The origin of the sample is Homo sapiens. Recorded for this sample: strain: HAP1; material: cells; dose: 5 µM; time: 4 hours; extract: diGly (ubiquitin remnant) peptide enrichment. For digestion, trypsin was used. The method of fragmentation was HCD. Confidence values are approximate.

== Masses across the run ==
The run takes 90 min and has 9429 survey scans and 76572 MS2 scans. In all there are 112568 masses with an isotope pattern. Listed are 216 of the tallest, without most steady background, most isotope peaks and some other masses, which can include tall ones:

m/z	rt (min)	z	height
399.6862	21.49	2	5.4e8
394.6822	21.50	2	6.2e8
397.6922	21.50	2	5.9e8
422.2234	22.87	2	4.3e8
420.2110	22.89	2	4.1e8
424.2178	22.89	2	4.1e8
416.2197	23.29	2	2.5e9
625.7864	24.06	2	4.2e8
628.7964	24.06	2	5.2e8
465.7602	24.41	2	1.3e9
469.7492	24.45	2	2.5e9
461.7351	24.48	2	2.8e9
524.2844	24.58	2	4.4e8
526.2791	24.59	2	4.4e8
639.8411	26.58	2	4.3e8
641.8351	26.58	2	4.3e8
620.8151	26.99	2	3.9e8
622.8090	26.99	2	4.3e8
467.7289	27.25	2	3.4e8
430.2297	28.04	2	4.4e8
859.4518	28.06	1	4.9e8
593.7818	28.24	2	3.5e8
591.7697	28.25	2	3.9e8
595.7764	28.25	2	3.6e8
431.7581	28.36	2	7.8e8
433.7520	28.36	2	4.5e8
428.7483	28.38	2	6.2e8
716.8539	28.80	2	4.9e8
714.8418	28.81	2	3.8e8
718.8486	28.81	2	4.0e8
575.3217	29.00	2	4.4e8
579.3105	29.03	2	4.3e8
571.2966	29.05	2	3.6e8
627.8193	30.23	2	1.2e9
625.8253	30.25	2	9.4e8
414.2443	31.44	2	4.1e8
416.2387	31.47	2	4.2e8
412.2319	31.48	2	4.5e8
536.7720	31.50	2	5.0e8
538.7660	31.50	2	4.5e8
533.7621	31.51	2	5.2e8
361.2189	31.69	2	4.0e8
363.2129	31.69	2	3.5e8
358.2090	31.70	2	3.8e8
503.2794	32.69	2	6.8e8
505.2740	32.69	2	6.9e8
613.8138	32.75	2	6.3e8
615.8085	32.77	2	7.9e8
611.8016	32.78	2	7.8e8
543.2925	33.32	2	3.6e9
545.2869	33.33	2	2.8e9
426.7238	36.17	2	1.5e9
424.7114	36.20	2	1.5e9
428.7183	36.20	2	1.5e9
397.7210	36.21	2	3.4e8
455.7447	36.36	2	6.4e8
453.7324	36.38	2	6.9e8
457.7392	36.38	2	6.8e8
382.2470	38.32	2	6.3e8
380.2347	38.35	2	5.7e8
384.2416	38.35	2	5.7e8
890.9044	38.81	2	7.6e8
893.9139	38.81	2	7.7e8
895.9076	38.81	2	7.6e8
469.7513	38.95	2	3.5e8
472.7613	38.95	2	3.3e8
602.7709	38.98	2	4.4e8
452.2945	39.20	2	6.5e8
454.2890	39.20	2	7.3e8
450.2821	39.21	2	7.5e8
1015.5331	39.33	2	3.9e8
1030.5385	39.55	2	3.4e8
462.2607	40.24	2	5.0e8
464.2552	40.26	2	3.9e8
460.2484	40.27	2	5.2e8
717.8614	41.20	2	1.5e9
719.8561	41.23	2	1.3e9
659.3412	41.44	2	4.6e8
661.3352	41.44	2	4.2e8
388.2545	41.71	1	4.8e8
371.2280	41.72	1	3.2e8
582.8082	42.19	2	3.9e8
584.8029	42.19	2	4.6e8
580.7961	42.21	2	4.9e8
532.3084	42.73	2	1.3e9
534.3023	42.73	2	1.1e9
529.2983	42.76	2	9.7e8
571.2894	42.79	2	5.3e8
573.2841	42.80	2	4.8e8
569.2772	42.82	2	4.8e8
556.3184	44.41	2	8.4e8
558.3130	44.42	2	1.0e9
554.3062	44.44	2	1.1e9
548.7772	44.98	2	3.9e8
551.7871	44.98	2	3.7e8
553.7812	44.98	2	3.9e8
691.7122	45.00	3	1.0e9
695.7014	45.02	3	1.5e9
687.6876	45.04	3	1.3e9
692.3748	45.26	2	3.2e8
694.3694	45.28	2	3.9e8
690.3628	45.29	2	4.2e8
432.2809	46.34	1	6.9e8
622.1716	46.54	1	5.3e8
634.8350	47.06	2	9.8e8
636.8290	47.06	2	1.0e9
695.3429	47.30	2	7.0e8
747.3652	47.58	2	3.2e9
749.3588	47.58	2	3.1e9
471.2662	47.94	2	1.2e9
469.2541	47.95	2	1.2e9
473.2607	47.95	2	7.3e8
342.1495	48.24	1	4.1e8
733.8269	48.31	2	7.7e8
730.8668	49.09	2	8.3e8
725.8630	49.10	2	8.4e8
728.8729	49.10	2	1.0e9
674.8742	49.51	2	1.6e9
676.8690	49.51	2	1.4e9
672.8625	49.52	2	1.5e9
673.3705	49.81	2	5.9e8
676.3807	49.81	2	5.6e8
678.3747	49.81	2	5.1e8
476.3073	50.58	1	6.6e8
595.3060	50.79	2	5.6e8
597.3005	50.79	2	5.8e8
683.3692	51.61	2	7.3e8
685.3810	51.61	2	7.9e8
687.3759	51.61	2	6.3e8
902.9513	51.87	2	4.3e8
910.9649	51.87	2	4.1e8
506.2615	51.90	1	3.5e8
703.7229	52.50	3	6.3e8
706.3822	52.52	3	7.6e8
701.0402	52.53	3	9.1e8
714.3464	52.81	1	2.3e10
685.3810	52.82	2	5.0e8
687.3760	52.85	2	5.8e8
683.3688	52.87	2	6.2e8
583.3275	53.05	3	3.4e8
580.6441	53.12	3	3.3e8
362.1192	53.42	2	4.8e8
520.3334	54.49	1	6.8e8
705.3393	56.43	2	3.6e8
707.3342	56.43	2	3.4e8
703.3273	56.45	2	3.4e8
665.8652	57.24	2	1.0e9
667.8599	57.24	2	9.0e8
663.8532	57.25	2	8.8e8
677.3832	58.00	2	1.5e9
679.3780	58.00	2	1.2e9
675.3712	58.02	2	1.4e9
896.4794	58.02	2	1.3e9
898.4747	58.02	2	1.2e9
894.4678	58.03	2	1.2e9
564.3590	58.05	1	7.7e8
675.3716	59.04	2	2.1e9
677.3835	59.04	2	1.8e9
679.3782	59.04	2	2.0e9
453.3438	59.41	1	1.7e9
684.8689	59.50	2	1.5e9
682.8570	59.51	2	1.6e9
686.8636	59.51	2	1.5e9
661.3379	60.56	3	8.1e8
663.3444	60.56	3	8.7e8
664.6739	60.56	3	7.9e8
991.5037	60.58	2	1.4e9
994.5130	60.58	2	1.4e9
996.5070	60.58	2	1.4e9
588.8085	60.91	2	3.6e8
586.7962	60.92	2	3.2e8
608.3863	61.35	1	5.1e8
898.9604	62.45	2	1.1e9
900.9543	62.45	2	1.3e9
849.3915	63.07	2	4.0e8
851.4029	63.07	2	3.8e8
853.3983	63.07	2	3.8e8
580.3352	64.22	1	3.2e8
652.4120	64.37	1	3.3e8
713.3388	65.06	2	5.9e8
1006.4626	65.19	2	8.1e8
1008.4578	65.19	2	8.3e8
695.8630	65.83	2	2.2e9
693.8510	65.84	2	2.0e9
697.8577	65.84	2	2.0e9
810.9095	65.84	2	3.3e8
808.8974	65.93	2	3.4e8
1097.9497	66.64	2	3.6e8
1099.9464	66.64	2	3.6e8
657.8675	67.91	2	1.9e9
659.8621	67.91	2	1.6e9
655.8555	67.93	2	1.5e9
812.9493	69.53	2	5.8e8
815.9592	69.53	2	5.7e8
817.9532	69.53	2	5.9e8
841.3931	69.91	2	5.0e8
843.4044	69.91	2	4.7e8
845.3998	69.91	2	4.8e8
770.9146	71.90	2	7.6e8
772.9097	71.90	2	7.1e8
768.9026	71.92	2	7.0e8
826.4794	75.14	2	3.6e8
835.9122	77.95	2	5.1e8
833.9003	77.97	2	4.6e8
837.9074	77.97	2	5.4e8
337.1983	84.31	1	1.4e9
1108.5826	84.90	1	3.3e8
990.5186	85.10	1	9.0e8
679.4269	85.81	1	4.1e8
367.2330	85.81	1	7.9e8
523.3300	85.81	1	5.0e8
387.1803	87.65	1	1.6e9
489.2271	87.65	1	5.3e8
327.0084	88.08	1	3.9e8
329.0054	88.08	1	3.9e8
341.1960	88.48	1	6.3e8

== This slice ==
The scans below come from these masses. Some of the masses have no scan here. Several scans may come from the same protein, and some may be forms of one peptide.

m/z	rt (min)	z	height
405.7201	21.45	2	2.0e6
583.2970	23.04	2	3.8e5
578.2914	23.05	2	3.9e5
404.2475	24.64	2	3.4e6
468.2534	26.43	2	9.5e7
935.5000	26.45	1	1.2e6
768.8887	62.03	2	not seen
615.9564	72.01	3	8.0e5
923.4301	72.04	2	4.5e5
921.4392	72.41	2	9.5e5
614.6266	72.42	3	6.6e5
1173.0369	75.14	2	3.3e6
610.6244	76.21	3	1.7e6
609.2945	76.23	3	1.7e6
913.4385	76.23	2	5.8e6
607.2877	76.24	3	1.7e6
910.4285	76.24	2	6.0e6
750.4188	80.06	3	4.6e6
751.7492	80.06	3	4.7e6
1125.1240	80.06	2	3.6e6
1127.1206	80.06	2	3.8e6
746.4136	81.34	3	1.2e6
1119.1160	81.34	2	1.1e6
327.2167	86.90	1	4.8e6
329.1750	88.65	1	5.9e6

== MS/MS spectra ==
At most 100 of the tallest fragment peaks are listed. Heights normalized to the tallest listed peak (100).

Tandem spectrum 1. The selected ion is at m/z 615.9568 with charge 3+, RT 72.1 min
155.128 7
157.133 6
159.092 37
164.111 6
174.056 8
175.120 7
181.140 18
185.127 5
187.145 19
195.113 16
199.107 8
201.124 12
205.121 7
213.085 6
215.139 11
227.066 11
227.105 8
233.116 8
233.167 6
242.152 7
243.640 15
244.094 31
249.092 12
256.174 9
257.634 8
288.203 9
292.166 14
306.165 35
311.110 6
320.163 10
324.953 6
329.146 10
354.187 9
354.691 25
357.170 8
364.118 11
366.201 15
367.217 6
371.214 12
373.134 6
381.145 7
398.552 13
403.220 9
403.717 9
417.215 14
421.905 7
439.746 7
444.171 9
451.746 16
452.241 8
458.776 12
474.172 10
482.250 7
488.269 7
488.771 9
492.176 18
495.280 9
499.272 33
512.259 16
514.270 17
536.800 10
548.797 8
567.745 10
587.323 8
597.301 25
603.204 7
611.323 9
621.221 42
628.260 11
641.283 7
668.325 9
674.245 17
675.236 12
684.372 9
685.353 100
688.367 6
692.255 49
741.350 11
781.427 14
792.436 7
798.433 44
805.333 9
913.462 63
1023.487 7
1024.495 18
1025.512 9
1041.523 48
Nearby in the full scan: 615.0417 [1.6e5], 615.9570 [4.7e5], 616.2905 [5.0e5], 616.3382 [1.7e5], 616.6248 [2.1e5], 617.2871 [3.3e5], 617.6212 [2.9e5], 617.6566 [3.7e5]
ID: M[+15.9949]TDQEAIQDLWQWR[+10.0083] 0.99
From: Nucleophosmin (NPM1, P06748)
Interpreted peaks:
W immonium: 159.092
y1: 185.127
int IQ: 242.152
int DQ: 244.094
b2: 249.092
int QEA: 329.146
y2-NH3: 354.187
b3: 364.118
y2: 371.214
int DQE: 373.134
int DQEA: 444.171
b4-H2O: 474.172
b4: 492.176
y3: 499.272
y7-H2O++: 512.259
b5-H2O: 603.204
b5: 621.221
b6-CH4SO: 628.260
y4-NH3: 668.325
b6-H2O: 674.245
b6-NH3: 675.236
y4: 685.353
b6: 692.255
b7-CH4SO: 741.350
y5: 798.433
b7: 805.333
y6: 913.462
y7-H2O: 1023.487
y7-NH3: 1024.495
y7: 1041.523

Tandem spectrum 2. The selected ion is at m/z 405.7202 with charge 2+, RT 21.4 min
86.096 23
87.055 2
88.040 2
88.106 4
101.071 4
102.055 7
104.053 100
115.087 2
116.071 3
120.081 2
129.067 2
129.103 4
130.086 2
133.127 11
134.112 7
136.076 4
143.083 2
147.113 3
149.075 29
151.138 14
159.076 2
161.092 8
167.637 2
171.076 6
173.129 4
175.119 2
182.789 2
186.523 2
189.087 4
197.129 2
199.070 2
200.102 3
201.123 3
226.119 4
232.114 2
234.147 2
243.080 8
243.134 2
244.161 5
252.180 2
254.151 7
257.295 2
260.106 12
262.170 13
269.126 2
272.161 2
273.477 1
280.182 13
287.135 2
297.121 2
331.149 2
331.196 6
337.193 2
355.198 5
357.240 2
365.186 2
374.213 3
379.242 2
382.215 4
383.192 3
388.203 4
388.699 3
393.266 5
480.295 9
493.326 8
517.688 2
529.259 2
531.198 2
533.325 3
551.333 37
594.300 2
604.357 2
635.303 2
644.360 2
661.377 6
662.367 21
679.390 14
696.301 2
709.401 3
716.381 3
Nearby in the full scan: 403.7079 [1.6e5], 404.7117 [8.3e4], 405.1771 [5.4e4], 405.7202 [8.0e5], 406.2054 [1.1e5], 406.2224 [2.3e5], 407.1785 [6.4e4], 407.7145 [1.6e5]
ID: MQASIEK[+4.0251] 0.99
From: Nucleophosmin (NPM1, P06748)
Interpreted peaks:
L/I immonium: 86.096
Q immonium: 101.071
E immonium: 102.055
M immonium: 104.053
y1-H2O: 133.127
y1-NH3: 134.112
y1: 151.138
int AS: 159.076
int SI-CO: 173.129
int QA: 200.102
int SI: 201.123
a2: 232.114
b2-NH3: 243.080
int IE: 243.134
int ASI-H2O: 254.151
b2: 260.106
y2-H2O: 262.170
int QAS-H2O: 269.126
int ASI: 272.161
y2: 280.182
int QAS: 287.135
b3: 331.149
y6-H2O++: 331.196
y3: 393.266
y4: 480.295
y5-H2O: 533.325
y5: 551.333
y6-H2O: 661.377
y6-NH3: 662.367
y6: 679.390

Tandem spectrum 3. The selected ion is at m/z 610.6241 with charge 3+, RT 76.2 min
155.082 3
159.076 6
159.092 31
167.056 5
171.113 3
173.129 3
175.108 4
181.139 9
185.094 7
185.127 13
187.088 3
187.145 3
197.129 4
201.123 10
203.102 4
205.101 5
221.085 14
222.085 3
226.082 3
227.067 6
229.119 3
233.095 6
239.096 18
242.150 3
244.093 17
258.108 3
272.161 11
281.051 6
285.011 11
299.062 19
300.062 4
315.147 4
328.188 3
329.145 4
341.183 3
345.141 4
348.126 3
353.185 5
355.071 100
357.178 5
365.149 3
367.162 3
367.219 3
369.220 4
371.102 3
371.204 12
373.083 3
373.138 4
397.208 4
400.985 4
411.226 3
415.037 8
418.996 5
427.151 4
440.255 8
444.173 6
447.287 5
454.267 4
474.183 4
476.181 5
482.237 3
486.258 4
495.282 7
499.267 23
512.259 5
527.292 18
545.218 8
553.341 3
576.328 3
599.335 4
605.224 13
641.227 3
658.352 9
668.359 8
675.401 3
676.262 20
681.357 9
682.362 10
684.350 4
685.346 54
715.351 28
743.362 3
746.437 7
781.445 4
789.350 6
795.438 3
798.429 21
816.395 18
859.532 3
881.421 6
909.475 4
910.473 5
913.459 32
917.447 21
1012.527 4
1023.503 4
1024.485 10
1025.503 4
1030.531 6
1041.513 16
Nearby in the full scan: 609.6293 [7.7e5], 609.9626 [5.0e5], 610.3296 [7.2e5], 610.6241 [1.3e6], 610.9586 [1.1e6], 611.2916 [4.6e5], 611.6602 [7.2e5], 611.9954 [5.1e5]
Compared with scan 1, the neutral mass is about 16.00 Da lighter. The peaks in common include that scan's y1, y2, y3, y4, y5, y6 and y7. Shifted by that mass: scan 1's b2 to 233.095, b3 to 348.126, b4 to 476.181, b5 to 605.224, b6 to 676.262.
ID: MTDQEAIQDLWQWR[+10.0083] 0.99
From: Nucleophosmin (NPM1, P06748)
Interpreted peaks:
W immonium: 159.092
y1: 185.127
a2: 205.101
b2: 233.095
int QEA: 329.145
int TDQ: 345.141
b3: 348.126
int IQD: 357.178
y2: 371.204
int DQE: 373.138
int DQEA: 444.173
int TDQE: 474.183
b4: 476.181
y3-NH3: 482.237
y3: 499.267
y7-H2O++: 512.259
b5: 605.224
b6: 676.262
y4: 685.346
b7: 789.350
y5: 798.429
y6: 913.459
y7-H2O: 1023.503
y7-NH3: 1024.485
y7: 1041.513

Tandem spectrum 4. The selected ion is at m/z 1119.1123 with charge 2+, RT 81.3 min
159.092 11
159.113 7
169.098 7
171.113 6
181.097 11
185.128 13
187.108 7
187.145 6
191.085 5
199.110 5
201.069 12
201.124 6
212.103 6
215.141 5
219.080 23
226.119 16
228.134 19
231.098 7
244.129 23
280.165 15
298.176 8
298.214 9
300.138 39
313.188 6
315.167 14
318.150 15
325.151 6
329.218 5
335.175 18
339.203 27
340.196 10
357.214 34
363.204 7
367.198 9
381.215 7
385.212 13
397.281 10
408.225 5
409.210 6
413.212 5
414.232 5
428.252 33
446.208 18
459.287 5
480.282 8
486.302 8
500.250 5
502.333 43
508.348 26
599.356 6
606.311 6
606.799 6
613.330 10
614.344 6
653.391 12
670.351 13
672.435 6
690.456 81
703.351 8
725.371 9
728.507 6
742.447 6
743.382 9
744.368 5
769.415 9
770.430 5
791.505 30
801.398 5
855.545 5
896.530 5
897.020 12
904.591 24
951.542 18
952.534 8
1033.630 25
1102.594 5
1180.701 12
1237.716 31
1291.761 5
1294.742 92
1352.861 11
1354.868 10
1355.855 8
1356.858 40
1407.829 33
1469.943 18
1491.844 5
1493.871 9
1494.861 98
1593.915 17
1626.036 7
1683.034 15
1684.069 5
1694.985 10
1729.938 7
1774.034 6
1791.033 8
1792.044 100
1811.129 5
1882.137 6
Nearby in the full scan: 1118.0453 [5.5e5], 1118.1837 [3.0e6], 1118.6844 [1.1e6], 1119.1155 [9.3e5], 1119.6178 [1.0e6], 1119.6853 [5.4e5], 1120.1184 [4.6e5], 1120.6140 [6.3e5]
ID: MSVQPTVSLGGFEITPPVVLR[+10.0083] 0.99
From: Nucleophosmin (NPM1, P06748)
Interpreted peaks:
int SV-CO: 159.113
int SV-H2O: 169.098
int LG: 171.113
int PT-H2O: 181.097
y1: 185.128
int SV: 187.108
int IT-CO: 187.145
a2: 191.085
int PT: 199.110
b2-H2O: 201.069
int TV: 201.124
int IT: 215.141
b2: 219.080
int QP: 226.119
int VQ: 228.134
int PTV-H2O: 280.165
int PTV: 298.176
y2: 298.214
b3-H2O: 300.138
int SVQ: 315.167
b3: 318.150
int VSLG: 357.214
int PTVS: 385.212
y3: 397.281
b4: 446.208
y6: 690.456
b7-H2O: 725.371
b7: 743.382
y7: 791.505
y17++: 896.530
y8: 904.591
y18-H2O++: 951.542
y9: 1033.630
y10: 1180.701
y11: 1237.716
y12: 1294.742
y13: 1407.829
y14: 1494.861
y15: 1593.915
y16: 1694.985
y17-H2O: 1774.034
y17: 1792.044

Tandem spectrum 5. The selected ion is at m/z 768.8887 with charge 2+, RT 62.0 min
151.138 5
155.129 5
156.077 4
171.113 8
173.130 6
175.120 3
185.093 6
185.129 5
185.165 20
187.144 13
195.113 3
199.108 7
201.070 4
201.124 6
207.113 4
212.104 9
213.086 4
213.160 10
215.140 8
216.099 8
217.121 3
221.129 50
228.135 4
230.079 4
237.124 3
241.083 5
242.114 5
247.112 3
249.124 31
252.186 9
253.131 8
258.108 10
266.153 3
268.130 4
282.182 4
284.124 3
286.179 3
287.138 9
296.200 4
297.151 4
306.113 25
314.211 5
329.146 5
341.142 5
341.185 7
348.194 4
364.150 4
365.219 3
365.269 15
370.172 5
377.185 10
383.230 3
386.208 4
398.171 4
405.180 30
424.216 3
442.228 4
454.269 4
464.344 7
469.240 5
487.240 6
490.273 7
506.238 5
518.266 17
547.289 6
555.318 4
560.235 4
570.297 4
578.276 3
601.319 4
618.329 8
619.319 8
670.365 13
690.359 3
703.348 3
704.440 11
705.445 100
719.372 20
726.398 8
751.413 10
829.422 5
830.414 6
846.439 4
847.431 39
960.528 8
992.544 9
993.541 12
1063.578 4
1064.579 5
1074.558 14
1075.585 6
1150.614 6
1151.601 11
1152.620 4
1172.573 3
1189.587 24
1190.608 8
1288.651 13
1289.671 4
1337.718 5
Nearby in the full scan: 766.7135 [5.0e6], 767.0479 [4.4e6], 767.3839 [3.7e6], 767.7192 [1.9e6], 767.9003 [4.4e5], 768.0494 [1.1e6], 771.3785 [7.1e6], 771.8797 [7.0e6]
ID: TFVDNIQTAFNTR[+10.0083] 0.99
From: Integrator complex subunit 1 (INTS1, Q8N201)
Interpreted peaks:
y1: 185.129
a2: 221.129
b2: 249.124
y2: 286.179
int VDN: 329.146
b3: 348.194
y7++: 424.216
int VDNI: 442.228
y4: 547.289
b5-NH3: 560.235
y5: 618.329
b6: 690.359
y6: 719.372
y7-H2O: 829.422
y7-NH3: 830.414
y7: 847.431
y8: 960.528
y9: 1074.558
y10-NH3: 1172.573
y10: 1189.587
y11: 1288.651

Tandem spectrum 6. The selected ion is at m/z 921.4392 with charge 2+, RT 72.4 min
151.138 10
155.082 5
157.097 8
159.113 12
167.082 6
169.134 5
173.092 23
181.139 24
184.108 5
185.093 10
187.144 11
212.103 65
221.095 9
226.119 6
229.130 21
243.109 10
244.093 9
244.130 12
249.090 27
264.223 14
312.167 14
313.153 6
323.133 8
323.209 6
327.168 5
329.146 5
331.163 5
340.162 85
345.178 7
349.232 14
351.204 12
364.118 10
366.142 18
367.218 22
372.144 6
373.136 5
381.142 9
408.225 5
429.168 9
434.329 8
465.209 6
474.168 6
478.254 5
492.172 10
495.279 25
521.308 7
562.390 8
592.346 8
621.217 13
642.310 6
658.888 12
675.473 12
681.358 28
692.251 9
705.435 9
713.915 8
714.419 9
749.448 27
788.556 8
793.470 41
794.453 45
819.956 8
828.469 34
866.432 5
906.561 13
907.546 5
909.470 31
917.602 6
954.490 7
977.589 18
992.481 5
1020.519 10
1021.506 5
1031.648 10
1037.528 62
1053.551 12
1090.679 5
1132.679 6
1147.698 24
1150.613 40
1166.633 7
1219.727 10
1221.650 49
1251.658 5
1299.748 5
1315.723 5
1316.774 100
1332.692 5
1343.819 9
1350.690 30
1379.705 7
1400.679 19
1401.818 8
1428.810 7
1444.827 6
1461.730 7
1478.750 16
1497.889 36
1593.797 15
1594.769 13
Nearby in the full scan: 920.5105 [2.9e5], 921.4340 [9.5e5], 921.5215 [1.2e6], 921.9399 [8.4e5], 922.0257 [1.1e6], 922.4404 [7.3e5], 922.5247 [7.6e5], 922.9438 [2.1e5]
Relative to scan 1, the neutral mass is about 3.98 Da lighter. Shared peaks include that scan's b2, b3, b4, b5 and b6. Moved by the same mass: that scan's y1 to 181.139, y3 to 495.279, y4 to 681.358, y6 to 909.470, y7 to 1037.528.
ID: M[+15.9949]TDQEAIQDLWQWR[+6.0201] 0.99
From: Nucleophosmin (NPM1, P06748)
Interpreted peaks:
y1: 181.139
b2-CH4SO: 185.093
a2: 221.095
b2: 249.090
int QEA: 329.146
b3: 364.118
y2: 367.218
int DQE: 373.136
b4-H2O: 474.168
y3-NH3: 478.254
b4: 492.172
y3: 495.279
b5: 621.217
y4: 681.358
b6: 692.251
y6: 909.470
y7: 1037.528
y8: 1150.613
y9: 1221.650
y10-H2O: 1332.692
y10: 1350.690
y11-NH3: 1461.730
y11: 1478.750
y12: 1593.797

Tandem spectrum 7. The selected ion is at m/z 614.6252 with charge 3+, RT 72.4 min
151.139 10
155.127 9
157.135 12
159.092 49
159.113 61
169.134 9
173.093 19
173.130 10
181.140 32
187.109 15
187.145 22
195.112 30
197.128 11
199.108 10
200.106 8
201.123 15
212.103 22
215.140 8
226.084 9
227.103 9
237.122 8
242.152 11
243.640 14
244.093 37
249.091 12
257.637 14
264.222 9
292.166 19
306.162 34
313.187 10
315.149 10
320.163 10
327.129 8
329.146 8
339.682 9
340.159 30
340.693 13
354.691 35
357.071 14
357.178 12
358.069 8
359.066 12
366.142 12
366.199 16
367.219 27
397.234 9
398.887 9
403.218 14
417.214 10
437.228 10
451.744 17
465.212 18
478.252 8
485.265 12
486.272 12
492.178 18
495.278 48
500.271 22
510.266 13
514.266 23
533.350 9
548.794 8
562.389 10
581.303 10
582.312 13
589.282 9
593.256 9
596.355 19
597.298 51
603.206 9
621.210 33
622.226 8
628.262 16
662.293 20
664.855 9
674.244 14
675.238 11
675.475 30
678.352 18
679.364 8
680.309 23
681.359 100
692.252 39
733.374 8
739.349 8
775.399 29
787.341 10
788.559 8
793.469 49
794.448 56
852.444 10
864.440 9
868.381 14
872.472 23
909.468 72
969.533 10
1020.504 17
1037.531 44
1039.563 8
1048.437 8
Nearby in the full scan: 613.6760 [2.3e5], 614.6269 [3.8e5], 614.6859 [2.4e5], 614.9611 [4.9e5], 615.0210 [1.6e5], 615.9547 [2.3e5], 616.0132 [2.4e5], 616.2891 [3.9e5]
The same neutral mass as scan 6, at another charge and at about the same time. The peaks in common include that scan's b4, b6, y1, y2, y3, y4, y6 and y7.
ID: M[+15.9949]TDQEAIQDLWQWR[+6.0201] 0.99
From: Nucleophosmin (NPM1, P06748)
Interpreted peaks:
W immonium: 159.092
y1: 181.140
b2: 249.091
int AIQ: 313.187
int QEA: 329.146
int IQD: 357.178
y2: 367.219
y3-NH3: 478.252
b4: 492.178
y3: 495.278
y7-H2O++: 510.266
b5-H2O: 603.206
b6-CH4SO: 628.262
b6-H2O: 674.244
b6-NH3: 675.238
y4: 681.359
b6: 692.252
b7-H2O: 787.341
y5: 794.448
y6: 909.468
y7-NH3: 1020.504
y7: 1037.531
b9: 1048.437

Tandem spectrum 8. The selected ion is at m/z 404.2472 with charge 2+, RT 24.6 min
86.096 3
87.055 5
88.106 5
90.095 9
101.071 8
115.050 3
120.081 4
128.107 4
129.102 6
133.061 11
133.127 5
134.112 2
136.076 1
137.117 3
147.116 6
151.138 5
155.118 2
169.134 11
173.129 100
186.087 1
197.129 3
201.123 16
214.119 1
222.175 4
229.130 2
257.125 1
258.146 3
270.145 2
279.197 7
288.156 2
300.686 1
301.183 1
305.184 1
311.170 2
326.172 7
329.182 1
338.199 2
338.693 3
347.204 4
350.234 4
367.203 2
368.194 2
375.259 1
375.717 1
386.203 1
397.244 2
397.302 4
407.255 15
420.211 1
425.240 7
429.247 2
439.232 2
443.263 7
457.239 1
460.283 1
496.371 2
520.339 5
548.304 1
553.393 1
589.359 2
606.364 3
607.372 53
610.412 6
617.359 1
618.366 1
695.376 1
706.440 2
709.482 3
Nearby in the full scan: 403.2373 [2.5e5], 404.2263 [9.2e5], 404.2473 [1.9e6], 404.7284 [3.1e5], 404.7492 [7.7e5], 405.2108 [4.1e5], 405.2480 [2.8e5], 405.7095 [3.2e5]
ID: TVSLGAGAK[+4.0251] 0.99
From: Nucleophosmin (NPM1, P06748)
Interpreted peaks:
L/I immonium: 86.096
y1-H2O: 133.127
y1-NH3: 134.112
y1: 151.138
a2: 173.129
int GAG: 186.087
b2: 201.123
y2: 222.175
int GAGA: 257.125
int SLG: 258.146
b3-H2O: 270.145
y3: 279.197
b3: 288.156
int SLGA: 329.182
y4: 350.234
y5: 407.255
y6: 520.339
y7-H2O: 589.359
y7: 607.372
y8: 706.440

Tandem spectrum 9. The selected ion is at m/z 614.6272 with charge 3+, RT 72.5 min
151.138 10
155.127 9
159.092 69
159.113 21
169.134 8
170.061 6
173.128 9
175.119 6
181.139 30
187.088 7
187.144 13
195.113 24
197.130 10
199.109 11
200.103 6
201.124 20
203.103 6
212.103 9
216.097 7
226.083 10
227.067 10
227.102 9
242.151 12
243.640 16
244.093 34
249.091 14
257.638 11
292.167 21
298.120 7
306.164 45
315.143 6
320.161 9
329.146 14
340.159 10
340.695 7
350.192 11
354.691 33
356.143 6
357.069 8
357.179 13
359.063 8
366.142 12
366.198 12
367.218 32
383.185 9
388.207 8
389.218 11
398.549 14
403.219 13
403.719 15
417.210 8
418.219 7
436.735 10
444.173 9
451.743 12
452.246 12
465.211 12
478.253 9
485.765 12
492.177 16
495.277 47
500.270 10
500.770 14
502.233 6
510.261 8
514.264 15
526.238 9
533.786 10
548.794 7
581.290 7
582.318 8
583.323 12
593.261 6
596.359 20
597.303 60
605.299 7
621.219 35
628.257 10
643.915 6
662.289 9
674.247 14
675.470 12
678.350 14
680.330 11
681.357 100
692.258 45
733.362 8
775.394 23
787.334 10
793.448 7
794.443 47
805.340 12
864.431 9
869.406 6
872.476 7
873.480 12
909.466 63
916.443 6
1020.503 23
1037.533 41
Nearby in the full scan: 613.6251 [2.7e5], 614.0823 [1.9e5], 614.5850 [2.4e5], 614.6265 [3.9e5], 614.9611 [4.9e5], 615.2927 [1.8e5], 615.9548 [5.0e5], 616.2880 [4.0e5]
Same neutral mass as scan 6, in a different charge state and at about the same time. Recurring here: that scan's b5, b6, y1, y2, y3, y4, y6 and y7.
ID: M[+15.9949]TDQEAIQDLWQWR[+6.0201] 0.99
From: Nucleophosmin (NPM1, P06748)
Interpreted peaks:
W immonium: 159.092
y1: 181.139
b2: 249.091
int QEA: 329.146
y2-NH3: 350.192
int IQD: 357.179
y2: 367.218
int DQEA: 444.173
y3-NH3: 478.253
b4: 492.177
y3: 495.277
y7-H2O++: 510.261
b5: 621.219
b6-CH4SO: 628.257
b6-H2O: 674.247
y4: 681.357
b6: 692.258
b7-H2O: 787.334
y5: 794.443
b7: 805.340
b8-CH4SO: 869.406
y6: 909.466
y7-NH3: 1020.503
y7: 1037.533

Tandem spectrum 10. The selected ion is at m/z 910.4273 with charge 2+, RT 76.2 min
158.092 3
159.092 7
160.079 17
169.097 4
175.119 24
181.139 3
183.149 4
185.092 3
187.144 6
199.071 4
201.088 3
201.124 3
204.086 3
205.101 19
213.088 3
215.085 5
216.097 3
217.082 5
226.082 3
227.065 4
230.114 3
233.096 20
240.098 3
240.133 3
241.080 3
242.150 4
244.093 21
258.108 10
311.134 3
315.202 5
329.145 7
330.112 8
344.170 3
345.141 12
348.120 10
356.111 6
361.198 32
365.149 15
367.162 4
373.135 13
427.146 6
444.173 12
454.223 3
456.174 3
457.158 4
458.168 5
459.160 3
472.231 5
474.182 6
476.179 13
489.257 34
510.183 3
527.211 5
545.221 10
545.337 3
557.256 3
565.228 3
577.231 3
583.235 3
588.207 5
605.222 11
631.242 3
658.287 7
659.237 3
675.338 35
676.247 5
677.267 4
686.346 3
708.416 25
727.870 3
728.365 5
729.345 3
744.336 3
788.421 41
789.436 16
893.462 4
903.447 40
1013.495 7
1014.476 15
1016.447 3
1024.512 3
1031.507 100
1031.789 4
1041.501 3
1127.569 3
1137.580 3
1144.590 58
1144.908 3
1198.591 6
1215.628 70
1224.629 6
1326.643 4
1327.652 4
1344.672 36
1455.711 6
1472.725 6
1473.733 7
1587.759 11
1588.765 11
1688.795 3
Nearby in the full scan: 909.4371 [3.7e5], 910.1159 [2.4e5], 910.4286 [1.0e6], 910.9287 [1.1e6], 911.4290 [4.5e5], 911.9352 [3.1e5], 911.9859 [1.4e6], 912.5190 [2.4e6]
Relative to scan 3, this peptide measures about 10.01 Da lighter. Recurring here: that scan's b2, b3, b4 and b5. Shifted by that mass: that scan's y1 to 175.119, y2 to 361.198, y3 to 489.257, y4 to 675.338, y5 to 788.421.
ID: MTDQEAIQDLWQWR 0.99
From: Nucleophosmin (NPM1, P06748)
Interpreted peaks:
y1-NH3: 158.092
W immonium: 159.092
y1: 175.119
int TD-H2O: 199.071
int EA: 201.088
a2: 205.101
b2-H2O: 215.085
int DQ-CO: 216.097
int TD: 217.082
int QE-CO: 230.114
b2: 233.096
int QE-H2O: 240.098
int IQ: 242.150
int DQ: 244.093
int QE: 258.108
int QEA-H2O: 311.134
int QEA: 329.145
b3-H2O: 330.112
y2-NH3: 344.170
int TDQ: 345.141
b3: 348.120
y2: 361.198
int DQE: 373.135
int DQEA: 444.173
b4-H2O: 458.168
b4-NH3: 459.160
y3-NH3: 472.231
int TDQE: 474.182
b4: 476.179
y3: 489.257
a5: 577.231
b5: 605.222
b6-NH3: 659.237
y4: 675.338
y11-H2O++: 727.870
y11-H2O++ iso1: 728.365
y5: 788.421
y6: 903.447
y7-H2O: 1013.495
y7-NH3: 1014.476
y7: 1031.507
y8-NH3: 1127.569
y8: 1144.590
y9-NH3: 1198.591
y9: 1215.628
y10-NH3: 1327.652
y10: 1344.672
y11-NH3: 1455.711
y11: 1472.725
y11 iso1: 1473.733
y12: 1587.759
y12 iso1: 1588.765
y13: 1688.795

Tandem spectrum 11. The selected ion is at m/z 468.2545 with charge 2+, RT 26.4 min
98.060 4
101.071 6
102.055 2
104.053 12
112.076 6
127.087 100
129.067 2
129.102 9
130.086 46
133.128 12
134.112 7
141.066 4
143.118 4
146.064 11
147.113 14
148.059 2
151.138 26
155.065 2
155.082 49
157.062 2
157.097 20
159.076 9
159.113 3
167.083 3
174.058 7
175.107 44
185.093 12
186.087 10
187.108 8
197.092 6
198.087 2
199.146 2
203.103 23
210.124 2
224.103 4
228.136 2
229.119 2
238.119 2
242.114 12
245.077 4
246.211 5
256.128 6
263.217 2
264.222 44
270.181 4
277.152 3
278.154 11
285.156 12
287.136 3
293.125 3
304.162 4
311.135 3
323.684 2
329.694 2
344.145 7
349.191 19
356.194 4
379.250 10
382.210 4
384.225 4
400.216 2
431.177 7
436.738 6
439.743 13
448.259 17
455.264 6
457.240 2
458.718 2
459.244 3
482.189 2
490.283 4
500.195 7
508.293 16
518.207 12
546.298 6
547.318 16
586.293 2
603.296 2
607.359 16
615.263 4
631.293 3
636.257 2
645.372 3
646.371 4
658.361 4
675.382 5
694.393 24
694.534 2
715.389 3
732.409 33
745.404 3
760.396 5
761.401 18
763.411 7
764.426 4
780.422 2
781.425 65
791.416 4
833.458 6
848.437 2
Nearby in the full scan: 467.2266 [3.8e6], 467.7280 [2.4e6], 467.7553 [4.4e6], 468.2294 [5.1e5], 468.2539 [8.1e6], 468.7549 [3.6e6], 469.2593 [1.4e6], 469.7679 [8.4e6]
ID: GPSSVEDIK[+4.0251] 0.99
From: Nucleophosmin (NPM1, P06748)
Interpreted peaks:
E immonium: 102.055
a2: 127.087
y1-H2O: 133.128
y1-NH3: 134.112
y1: 151.138
b2: 155.082
int PS-CO: 157.097
int SV-CO: 159.113
int PS-H2O: 167.083
int PS: 185.093
int SV: 187.108
b3-H2O: 224.103
int VE: 229.119
b3: 242.114
int ED: 245.077
y2-H2O: 246.211
y2: 264.222
b4-H2O: 311.135
int VED: 344.145
y3: 379.250
y7-H2O++: 382.210
int SVED: 431.177
y8++: 439.743
p-H2O++: 459.244
y4-H2O: 490.283
y4: 508.293
y5: 607.359
int PSSVED: 615.263
y6: 694.393
y7-H2O: 763.411
y7: 781.425

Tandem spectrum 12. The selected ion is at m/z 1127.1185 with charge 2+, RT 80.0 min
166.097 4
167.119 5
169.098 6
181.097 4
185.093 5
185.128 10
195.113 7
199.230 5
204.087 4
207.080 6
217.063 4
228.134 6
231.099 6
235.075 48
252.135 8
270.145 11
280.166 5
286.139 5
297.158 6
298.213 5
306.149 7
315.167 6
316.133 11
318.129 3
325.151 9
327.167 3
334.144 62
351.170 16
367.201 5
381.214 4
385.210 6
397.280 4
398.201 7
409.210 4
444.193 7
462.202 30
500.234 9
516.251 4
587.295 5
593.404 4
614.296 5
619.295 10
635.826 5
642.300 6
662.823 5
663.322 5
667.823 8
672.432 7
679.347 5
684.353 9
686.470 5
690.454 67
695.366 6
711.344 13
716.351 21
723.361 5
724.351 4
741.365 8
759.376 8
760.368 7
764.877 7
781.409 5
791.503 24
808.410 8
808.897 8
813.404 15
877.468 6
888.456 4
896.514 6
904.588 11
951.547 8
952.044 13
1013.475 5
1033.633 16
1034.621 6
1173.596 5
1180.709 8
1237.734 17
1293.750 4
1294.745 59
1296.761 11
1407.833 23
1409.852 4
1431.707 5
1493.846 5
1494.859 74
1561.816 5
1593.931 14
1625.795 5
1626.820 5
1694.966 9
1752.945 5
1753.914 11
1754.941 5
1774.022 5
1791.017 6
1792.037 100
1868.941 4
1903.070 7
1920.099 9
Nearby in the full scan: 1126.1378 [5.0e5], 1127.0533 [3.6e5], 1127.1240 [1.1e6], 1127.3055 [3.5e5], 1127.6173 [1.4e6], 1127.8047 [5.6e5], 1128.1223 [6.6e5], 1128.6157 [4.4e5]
Relative to scan 4, the neutral mass is about 16.01 Da heavier. The peaks in common include scan 4's y11, y12, y13, y14, y15, y16, y17 and y17++.
ID: M[+15.9949]SVQPTVSLGGFEITPPVVLR[+10.0083] 0.99
From: Nucleophosmin (NPM1, P06748)
Interpreted peaks:
y1-H2O: 167.119
y1: 185.128
int PP: 195.113
a2: 207.080
b2-H2O: 217.063
int VQ: 228.134
b2: 235.075
b3-CH4SO: 270.145
int SVQ-H2O: 297.158
y2: 298.213
a3: 306.149
int SVQ: 315.167
b3-H2O: 316.133
int QPT: 327.167
b3: 334.144
int PTVS: 385.210
y3: 397.280
b4-H2O: 444.193
b4: 462.202
y5: 593.404
b6-H2O: 642.300
y6: 690.454
b7-H2O: 741.365
b7: 759.376
y7: 791.503
y17++: 896.514
y8: 904.588
y18-H2O++: 951.547
y18-NH3++: 952.044
y9: 1033.633
y10: 1180.709
y11: 1237.734
y12: 1294.745
y13: 1407.833
y14: 1494.859
y15: 1593.931
y16: 1694.966
y17-H2O: 1774.022
y17: 1792.037
y18-NH3: 1903.070
y18: 1920.099

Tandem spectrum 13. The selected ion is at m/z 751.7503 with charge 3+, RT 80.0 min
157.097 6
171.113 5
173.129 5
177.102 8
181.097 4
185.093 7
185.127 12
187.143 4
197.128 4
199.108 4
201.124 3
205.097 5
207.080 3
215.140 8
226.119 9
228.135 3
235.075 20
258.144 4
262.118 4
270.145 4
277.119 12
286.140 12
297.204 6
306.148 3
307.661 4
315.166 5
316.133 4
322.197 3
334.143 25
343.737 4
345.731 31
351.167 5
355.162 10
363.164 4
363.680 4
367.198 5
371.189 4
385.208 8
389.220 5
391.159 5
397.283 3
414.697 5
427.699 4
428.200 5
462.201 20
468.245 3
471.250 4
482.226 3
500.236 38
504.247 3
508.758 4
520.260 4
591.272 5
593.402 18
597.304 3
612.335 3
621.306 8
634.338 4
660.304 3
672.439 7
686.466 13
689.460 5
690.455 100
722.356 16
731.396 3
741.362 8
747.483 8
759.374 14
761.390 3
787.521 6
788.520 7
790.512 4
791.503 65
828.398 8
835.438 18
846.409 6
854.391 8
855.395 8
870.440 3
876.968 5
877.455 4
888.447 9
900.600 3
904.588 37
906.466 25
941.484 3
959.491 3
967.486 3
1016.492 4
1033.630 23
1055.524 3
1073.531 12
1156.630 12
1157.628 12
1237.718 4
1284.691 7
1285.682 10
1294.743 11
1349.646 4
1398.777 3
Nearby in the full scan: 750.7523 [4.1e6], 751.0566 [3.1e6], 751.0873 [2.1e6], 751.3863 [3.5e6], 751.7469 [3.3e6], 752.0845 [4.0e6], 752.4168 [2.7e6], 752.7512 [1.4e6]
The same neutral mass as scan 12, in a different charge state and at about the same time. Recurring here: scan 12's y3, y5, y6, y7, y8, y9, y11 and y12.
ID: M[+15.9949]SVQPTVSLGGFEITPPVVLR[+10.0083] 0.99
From: Nucleophosmin (NPM1, P06748)
Interpreted peaks:
int LG: 171.113
int TV-CO: 173.129
int GF-CO: 177.102
int PT-H2O: 181.097
y1: 185.127
int IT-CO: 187.143
int PV: 197.128
int PT: 199.108
int TV: 201.124
int GF: 205.097
a2: 207.080
int IT: 215.140
int QP: 226.119
int VQ: 228.135
b2: 235.075
int SLG: 258.144
int GGF: 262.118
b3-CH4SO: 270.145
int FE: 277.119
y5++: 297.204
a3: 306.148
int SVQ: 315.166
b3-H2O: 316.133
b3: 334.143
y6++: 345.731
int PTVS: 385.208
int GGFE: 391.159
y3: 397.283
b4: 462.201
y5: 593.402
b6: 660.304
y6: 690.455
b7-H2O: 741.362
b7: 759.374
y7: 791.503
b8-H2O: 828.398
b8: 846.409
y8: 904.588
b9-H2O: 941.484
b9: 959.491
y9: 1033.630
b11-H2O: 1055.524
b11: 1073.531
y11: 1237.718
y12: 1294.743
b13: 1349.646

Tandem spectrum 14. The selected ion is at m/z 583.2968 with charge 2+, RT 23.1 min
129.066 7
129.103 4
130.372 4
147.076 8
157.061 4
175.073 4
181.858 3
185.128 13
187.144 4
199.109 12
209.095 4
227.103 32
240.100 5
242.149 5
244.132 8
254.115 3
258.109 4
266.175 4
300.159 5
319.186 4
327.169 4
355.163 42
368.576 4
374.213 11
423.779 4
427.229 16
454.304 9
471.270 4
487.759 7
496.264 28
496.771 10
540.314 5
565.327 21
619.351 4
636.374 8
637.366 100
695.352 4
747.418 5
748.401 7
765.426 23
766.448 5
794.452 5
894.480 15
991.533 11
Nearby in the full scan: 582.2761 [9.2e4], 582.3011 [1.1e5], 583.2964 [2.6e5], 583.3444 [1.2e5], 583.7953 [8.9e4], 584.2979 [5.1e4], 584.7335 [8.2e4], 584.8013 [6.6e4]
ID: SSPEQPIGQGR[+10.0083] 0.99
From: Integrator complex subunit 1 (INTS1, Q8N201)
Interpreted peaks:
a2: 147.076
b2-H2O: 157.061
b2: 175.073
y1: 185.128
int PE-CO: 199.109
int PE-H2O: 209.095
int PE: 227.103
int EQ-H2O: 240.100
y2: 242.149
a3: 244.132
b3-H2O: 254.115
int EQ: 258.109
y6++: 319.186
int PEQ: 355.163
y4: 427.229
y9++: 496.264
y5: 540.314
y6: 637.366
y7-NH3: 748.401
y7: 765.426
y9: 991.533

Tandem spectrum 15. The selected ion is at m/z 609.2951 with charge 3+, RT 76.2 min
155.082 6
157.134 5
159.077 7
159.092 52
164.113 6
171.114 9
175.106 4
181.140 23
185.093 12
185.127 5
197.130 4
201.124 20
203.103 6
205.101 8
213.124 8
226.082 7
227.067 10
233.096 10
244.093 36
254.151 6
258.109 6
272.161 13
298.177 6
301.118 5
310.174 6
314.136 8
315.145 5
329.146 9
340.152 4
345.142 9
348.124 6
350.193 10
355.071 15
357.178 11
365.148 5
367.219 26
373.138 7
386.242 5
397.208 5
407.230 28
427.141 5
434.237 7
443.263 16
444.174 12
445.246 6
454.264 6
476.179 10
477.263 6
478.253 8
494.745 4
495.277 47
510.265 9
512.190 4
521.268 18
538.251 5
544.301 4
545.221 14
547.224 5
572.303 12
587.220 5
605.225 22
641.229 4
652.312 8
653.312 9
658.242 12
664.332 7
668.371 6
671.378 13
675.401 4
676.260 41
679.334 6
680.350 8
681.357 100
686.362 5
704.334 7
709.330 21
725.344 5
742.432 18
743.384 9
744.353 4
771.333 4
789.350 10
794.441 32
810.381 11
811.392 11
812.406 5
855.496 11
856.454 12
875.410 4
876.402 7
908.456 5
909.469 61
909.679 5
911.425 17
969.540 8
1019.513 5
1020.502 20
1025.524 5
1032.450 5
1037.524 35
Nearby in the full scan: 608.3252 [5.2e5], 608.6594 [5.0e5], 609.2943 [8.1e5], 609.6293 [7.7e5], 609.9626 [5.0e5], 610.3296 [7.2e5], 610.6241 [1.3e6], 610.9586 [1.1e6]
Compared with scan 10, the neutral mass is about 6.02 Da heavier. Shared peaks include that scan's b2, b3, b4 and b5. Shifted by that mass: that scan's y1 to 181.140, y2 to 367.219, y3 to 495.277, y4 to 681.357, y5 to 794.441.
ID: MTDQEAIQDLWQWR[+6.0201] 0.99
From: Nucleophosmin (NPM1, P06748)
Interpreted peaks:
int AI-CO: 157.134
W immonium: 159.092
y1-NH3: 164.113
y1: 181.140
int AI: 185.127
a2: 205.101
b2: 233.096
int DQ: 244.093
int QE: 258.109
int WQ: 315.145
int QEA: 329.146
int TDQ: 345.142
b3: 348.124
y2-NH3: 350.193
int IQD: 357.178
y2: 367.219
int DQE: 373.138
int DQEA: 444.174
b4: 476.179
y3-NH3: 478.253
y3: 495.277
y7-H2O++: 510.265
b5-H2O: 587.220
b5: 605.225
y4-NH3: 664.332
b6: 676.260
y4: 681.357
b7-H2O: 771.333
b7: 789.350
y5: 794.441
y6: 909.469
y7-H2O: 1019.513
y7-NH3: 1020.502
y7: 1037.524

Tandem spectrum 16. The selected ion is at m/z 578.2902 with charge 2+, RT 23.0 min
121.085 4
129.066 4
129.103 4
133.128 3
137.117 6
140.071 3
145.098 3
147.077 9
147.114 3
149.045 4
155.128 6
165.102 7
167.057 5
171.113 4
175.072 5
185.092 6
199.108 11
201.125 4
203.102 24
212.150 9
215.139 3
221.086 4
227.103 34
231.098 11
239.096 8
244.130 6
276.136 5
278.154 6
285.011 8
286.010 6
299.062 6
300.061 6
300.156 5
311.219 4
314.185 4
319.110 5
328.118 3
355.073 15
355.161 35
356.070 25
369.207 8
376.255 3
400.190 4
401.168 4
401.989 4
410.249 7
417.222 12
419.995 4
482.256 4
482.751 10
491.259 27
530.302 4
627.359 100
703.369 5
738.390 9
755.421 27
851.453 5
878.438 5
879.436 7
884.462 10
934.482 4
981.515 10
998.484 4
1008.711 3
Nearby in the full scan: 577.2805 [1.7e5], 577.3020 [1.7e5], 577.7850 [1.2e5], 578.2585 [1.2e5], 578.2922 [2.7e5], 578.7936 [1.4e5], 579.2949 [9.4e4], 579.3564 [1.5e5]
Relative to scan 14, this peptide measures about 10.01 Da lighter. The peaks in common include that scan's b2. Shifted by that mass, divided by the ion's charge: scan 14's y4 to 417.222, y5 to 530.302, y6 to 627.359, y6++ to 314.185, y7 to 755.421.
ID: SSPEQPIGQGR 0.99
From: Integrator complex subunit 1 (INTS1, Q8N201)
Interpreted peaks:
a2: 147.077
int IG: 171.113
b2: 175.072
int SP: 185.092
int PE-CO: 199.108
int PE: 227.103
a3: 244.130
y6++: 314.185
int PEQ: 355.161
b4: 401.168
y4: 417.222
y9-H2O++: 482.256
y9-NH3++: 482.751
y9++: 491.259
y5: 530.302
y6: 627.359
y7-NH3: 738.390
y7: 755.421
y8: 884.462
y9: 981.515

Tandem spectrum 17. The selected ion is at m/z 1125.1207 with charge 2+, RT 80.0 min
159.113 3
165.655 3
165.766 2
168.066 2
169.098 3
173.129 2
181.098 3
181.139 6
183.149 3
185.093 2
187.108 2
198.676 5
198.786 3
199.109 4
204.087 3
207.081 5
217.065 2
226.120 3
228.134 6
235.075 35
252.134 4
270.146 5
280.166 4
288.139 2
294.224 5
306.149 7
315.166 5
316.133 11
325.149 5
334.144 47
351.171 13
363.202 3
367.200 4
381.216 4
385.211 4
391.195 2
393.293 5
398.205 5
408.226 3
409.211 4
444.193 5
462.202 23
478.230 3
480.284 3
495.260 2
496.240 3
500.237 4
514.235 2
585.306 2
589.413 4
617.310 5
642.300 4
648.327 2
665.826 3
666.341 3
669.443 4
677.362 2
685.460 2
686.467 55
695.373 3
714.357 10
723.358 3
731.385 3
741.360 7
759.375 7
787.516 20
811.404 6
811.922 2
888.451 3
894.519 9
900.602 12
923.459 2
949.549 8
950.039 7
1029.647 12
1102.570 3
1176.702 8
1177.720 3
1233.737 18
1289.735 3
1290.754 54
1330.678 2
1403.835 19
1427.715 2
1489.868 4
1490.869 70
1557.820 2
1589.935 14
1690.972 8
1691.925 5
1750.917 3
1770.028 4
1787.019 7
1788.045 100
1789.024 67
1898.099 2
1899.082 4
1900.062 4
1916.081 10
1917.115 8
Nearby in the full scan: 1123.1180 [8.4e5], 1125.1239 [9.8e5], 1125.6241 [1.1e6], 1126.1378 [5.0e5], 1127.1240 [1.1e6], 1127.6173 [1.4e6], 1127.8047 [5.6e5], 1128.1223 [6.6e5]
Against scan 12, the neutral mass is about 4.00 Da lighter. Shared peaks include scan 12's b2, b3, b4 and b7. Shifted by that mass: that scan's y2 to 294.224, y3 to 393.293, y5 to 589.413, y6 to 686.467, y7 to 787.516.
ID: M[+15.9949]SVQPTVSLGGFEITPPVVLR[+6.0201] 0.99
From: Nucleophosmin (NPM1, P06748)
Interpreted peaks:
int SV-CO: 159.113
int SV-H2O: 169.098
int PT-H2O: 181.098
y1: 181.139
int SV: 187.108
int PT: 199.109
a2: 207.081
b2-H2O: 217.065
int QP: 226.120
int VQ: 228.134
b2: 235.075
b3-CH4SO: 270.146
y2: 294.224
a3: 306.149
int SVQ: 315.166
b3-H2O: 316.133
b3: 334.144
int PTVS: 385.211
y3: 393.293
b4-CH4SO: 398.205
b4-H2O: 444.193
b4: 462.202
b5-CH4SO: 495.260
y5: 589.413
b6-H2O: 642.300
y6-NH3: 669.443
y6: 686.467
b7-CH4SO: 695.373
b7-H2O: 741.360
b7: 759.375
y7: 787.516
y17++: 894.519
y8: 900.602
y18-H2O++: 949.549
y18-NH3++: 950.039
y9: 1029.647
y10: 1176.702
y11: 1233.737
y12: 1290.754
y13: 1403.835
y14: 1490.869
y15: 1589.935
y16: 1690.972
y17-H2O: 1770.028
y17: 1788.045
y18-H2O: 1898.099
y18-NH3: 1899.082
y18: 1916.081

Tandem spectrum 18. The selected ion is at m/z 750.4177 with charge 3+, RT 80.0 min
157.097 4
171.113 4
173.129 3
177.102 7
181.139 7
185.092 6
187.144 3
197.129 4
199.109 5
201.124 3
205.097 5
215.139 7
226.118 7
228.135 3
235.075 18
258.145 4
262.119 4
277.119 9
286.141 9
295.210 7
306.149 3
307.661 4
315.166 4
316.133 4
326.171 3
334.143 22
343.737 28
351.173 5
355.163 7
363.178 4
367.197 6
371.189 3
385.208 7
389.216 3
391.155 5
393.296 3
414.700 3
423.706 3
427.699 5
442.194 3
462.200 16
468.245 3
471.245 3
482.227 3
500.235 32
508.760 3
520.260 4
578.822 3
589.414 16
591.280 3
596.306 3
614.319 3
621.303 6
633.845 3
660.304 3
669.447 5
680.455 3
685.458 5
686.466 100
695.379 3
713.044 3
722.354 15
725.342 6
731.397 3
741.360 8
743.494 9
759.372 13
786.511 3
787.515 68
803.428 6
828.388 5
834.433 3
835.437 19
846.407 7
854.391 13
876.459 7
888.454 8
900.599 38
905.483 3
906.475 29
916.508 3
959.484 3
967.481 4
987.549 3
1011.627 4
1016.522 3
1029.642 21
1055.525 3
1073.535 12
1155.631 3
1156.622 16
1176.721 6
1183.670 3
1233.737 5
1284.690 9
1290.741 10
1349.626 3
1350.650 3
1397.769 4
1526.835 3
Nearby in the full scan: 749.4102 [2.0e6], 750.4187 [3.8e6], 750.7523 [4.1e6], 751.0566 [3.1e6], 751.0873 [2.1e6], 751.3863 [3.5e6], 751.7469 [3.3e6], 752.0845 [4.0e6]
Same neutral mass as scan 17, at another charge and at about the same time. The peaks in common include that scan's y3, y5, y6, y7, y8, y9, y10 and y11.
ID: M[+15.9949]SVQPTVSLGGFEITPPVVLR[+6.0201] 0.99
From: Nucleophosmin (NPM1, P06748)
Interpreted peaks:
int LG: 171.113
int TV-CO: 173.129
int GF-CO: 177.102
y1: 181.139
int IT-CO: 187.144
int PV: 197.129
int PT: 199.109
int TV: 201.124
int GF: 205.097
int IT: 215.139
int QP: 226.118
int VQ: 228.135
b2: 235.075
int SLG: 258.145
int GGF: 262.119
int FE: 277.119
y5++: 295.210
a3: 306.149
int SVQ: 315.166
b3-H2O: 316.133
b3: 334.143
y6++: 343.737
int PTVS: 385.208
y3: 393.296
b4: 462.200
y5: 589.414
b6-CH4SO: 596.306
b6: 660.304
y6-NH3: 669.447
y6: 686.466
b7-H2O: 741.360
b7: 759.372
y7: 787.515
b8-H2O: 828.388
b8: 846.407
y8: 900.599
b9: 959.484
y9-H2O: 1011.627
y9: 1029.642
b11-H2O: 1055.525
b11: 1073.535
y10: 1176.721
y11: 1233.737

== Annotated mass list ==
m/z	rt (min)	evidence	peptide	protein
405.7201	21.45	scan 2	MQASIEK[+4.0251]	NPM1
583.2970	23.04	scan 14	SSPEQPIGQGR[+10.0083]	INTS1
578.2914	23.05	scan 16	SSPEQPIGQGR	INTS1
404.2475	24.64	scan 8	TVSLGAGAK[+4.0251]	NPM1
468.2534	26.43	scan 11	GPSSVEDIK[+4.0251]	NPM1
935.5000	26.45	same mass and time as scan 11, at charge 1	GPSSVEDIK[+4.0251]	NPM1
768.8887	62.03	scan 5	TFVDNIQTAFNTR[+10.0083]	INTS1
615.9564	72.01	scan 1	M[+15.9949]TDQEAIQDLWQWR[+10.0083]	NPM1
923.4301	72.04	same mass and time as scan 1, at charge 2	M[+15.9949]TDQEAIQDLWQWR[+10.0083]	NPM1
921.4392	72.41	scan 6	M[+15.9949]TDQEAIQDLWQWR[+6.0201]	NPM1
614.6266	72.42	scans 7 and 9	M[+15.9949]TDQEAIQDLWQWR[+6.0201]	NPM1
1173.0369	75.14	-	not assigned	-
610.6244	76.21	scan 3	MTDQEAIQDLWQWR[+10.0083]	NPM1
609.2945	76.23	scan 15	MTDQEAIQDLWQWR[+6.0201]	NPM1
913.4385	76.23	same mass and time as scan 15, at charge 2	MTDQEAIQDLWQWR[+6.0201]	NPM1
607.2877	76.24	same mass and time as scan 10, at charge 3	MTDQEAIQDLWQWR	NPM1
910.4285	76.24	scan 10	MTDQEAIQDLWQWR	NPM1
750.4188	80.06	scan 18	M[+15.9949]SVQPTVSLGGFEITPPVVLR[+6.0201]	NPM1
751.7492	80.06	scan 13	M[+15.9949]SVQPTVSLGGFEITPPVVLR[+10.0083]	NPM1
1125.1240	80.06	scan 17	M[+15.9949]SVQPTVSLGGFEITPPVVLR[+6.0201]	NPM1
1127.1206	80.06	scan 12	M[+15.9949]SVQPTVSLGGFEITPPVVLR[+10.0083]	NPM1
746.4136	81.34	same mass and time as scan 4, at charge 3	MSVQPTVSLGGFEITPPVVLR[+10.0083]	NPM1
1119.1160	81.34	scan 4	MSVQPTVSLGGFEITPPVVLR[+10.0083]	NPM1
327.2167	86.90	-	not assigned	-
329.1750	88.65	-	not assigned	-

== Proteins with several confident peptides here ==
- Scans 1, 2, 3, 4, 6, 7, 8, 9, 10, 11, 12, 13, 15, 17 and 18: 5 peptides of Nucleophosmin (NPM1, P06748). These scans cover residues 46-54, 81-101, 240-248, 251-257 and 278-291 of its 294 residues.
- Scans 5, 14 and 16: 2 peptides of Integrator complex subunit 1 (INTS1, Q8N201). These scans cover residues 248-260 and 1326-1336 of its 2190 residues.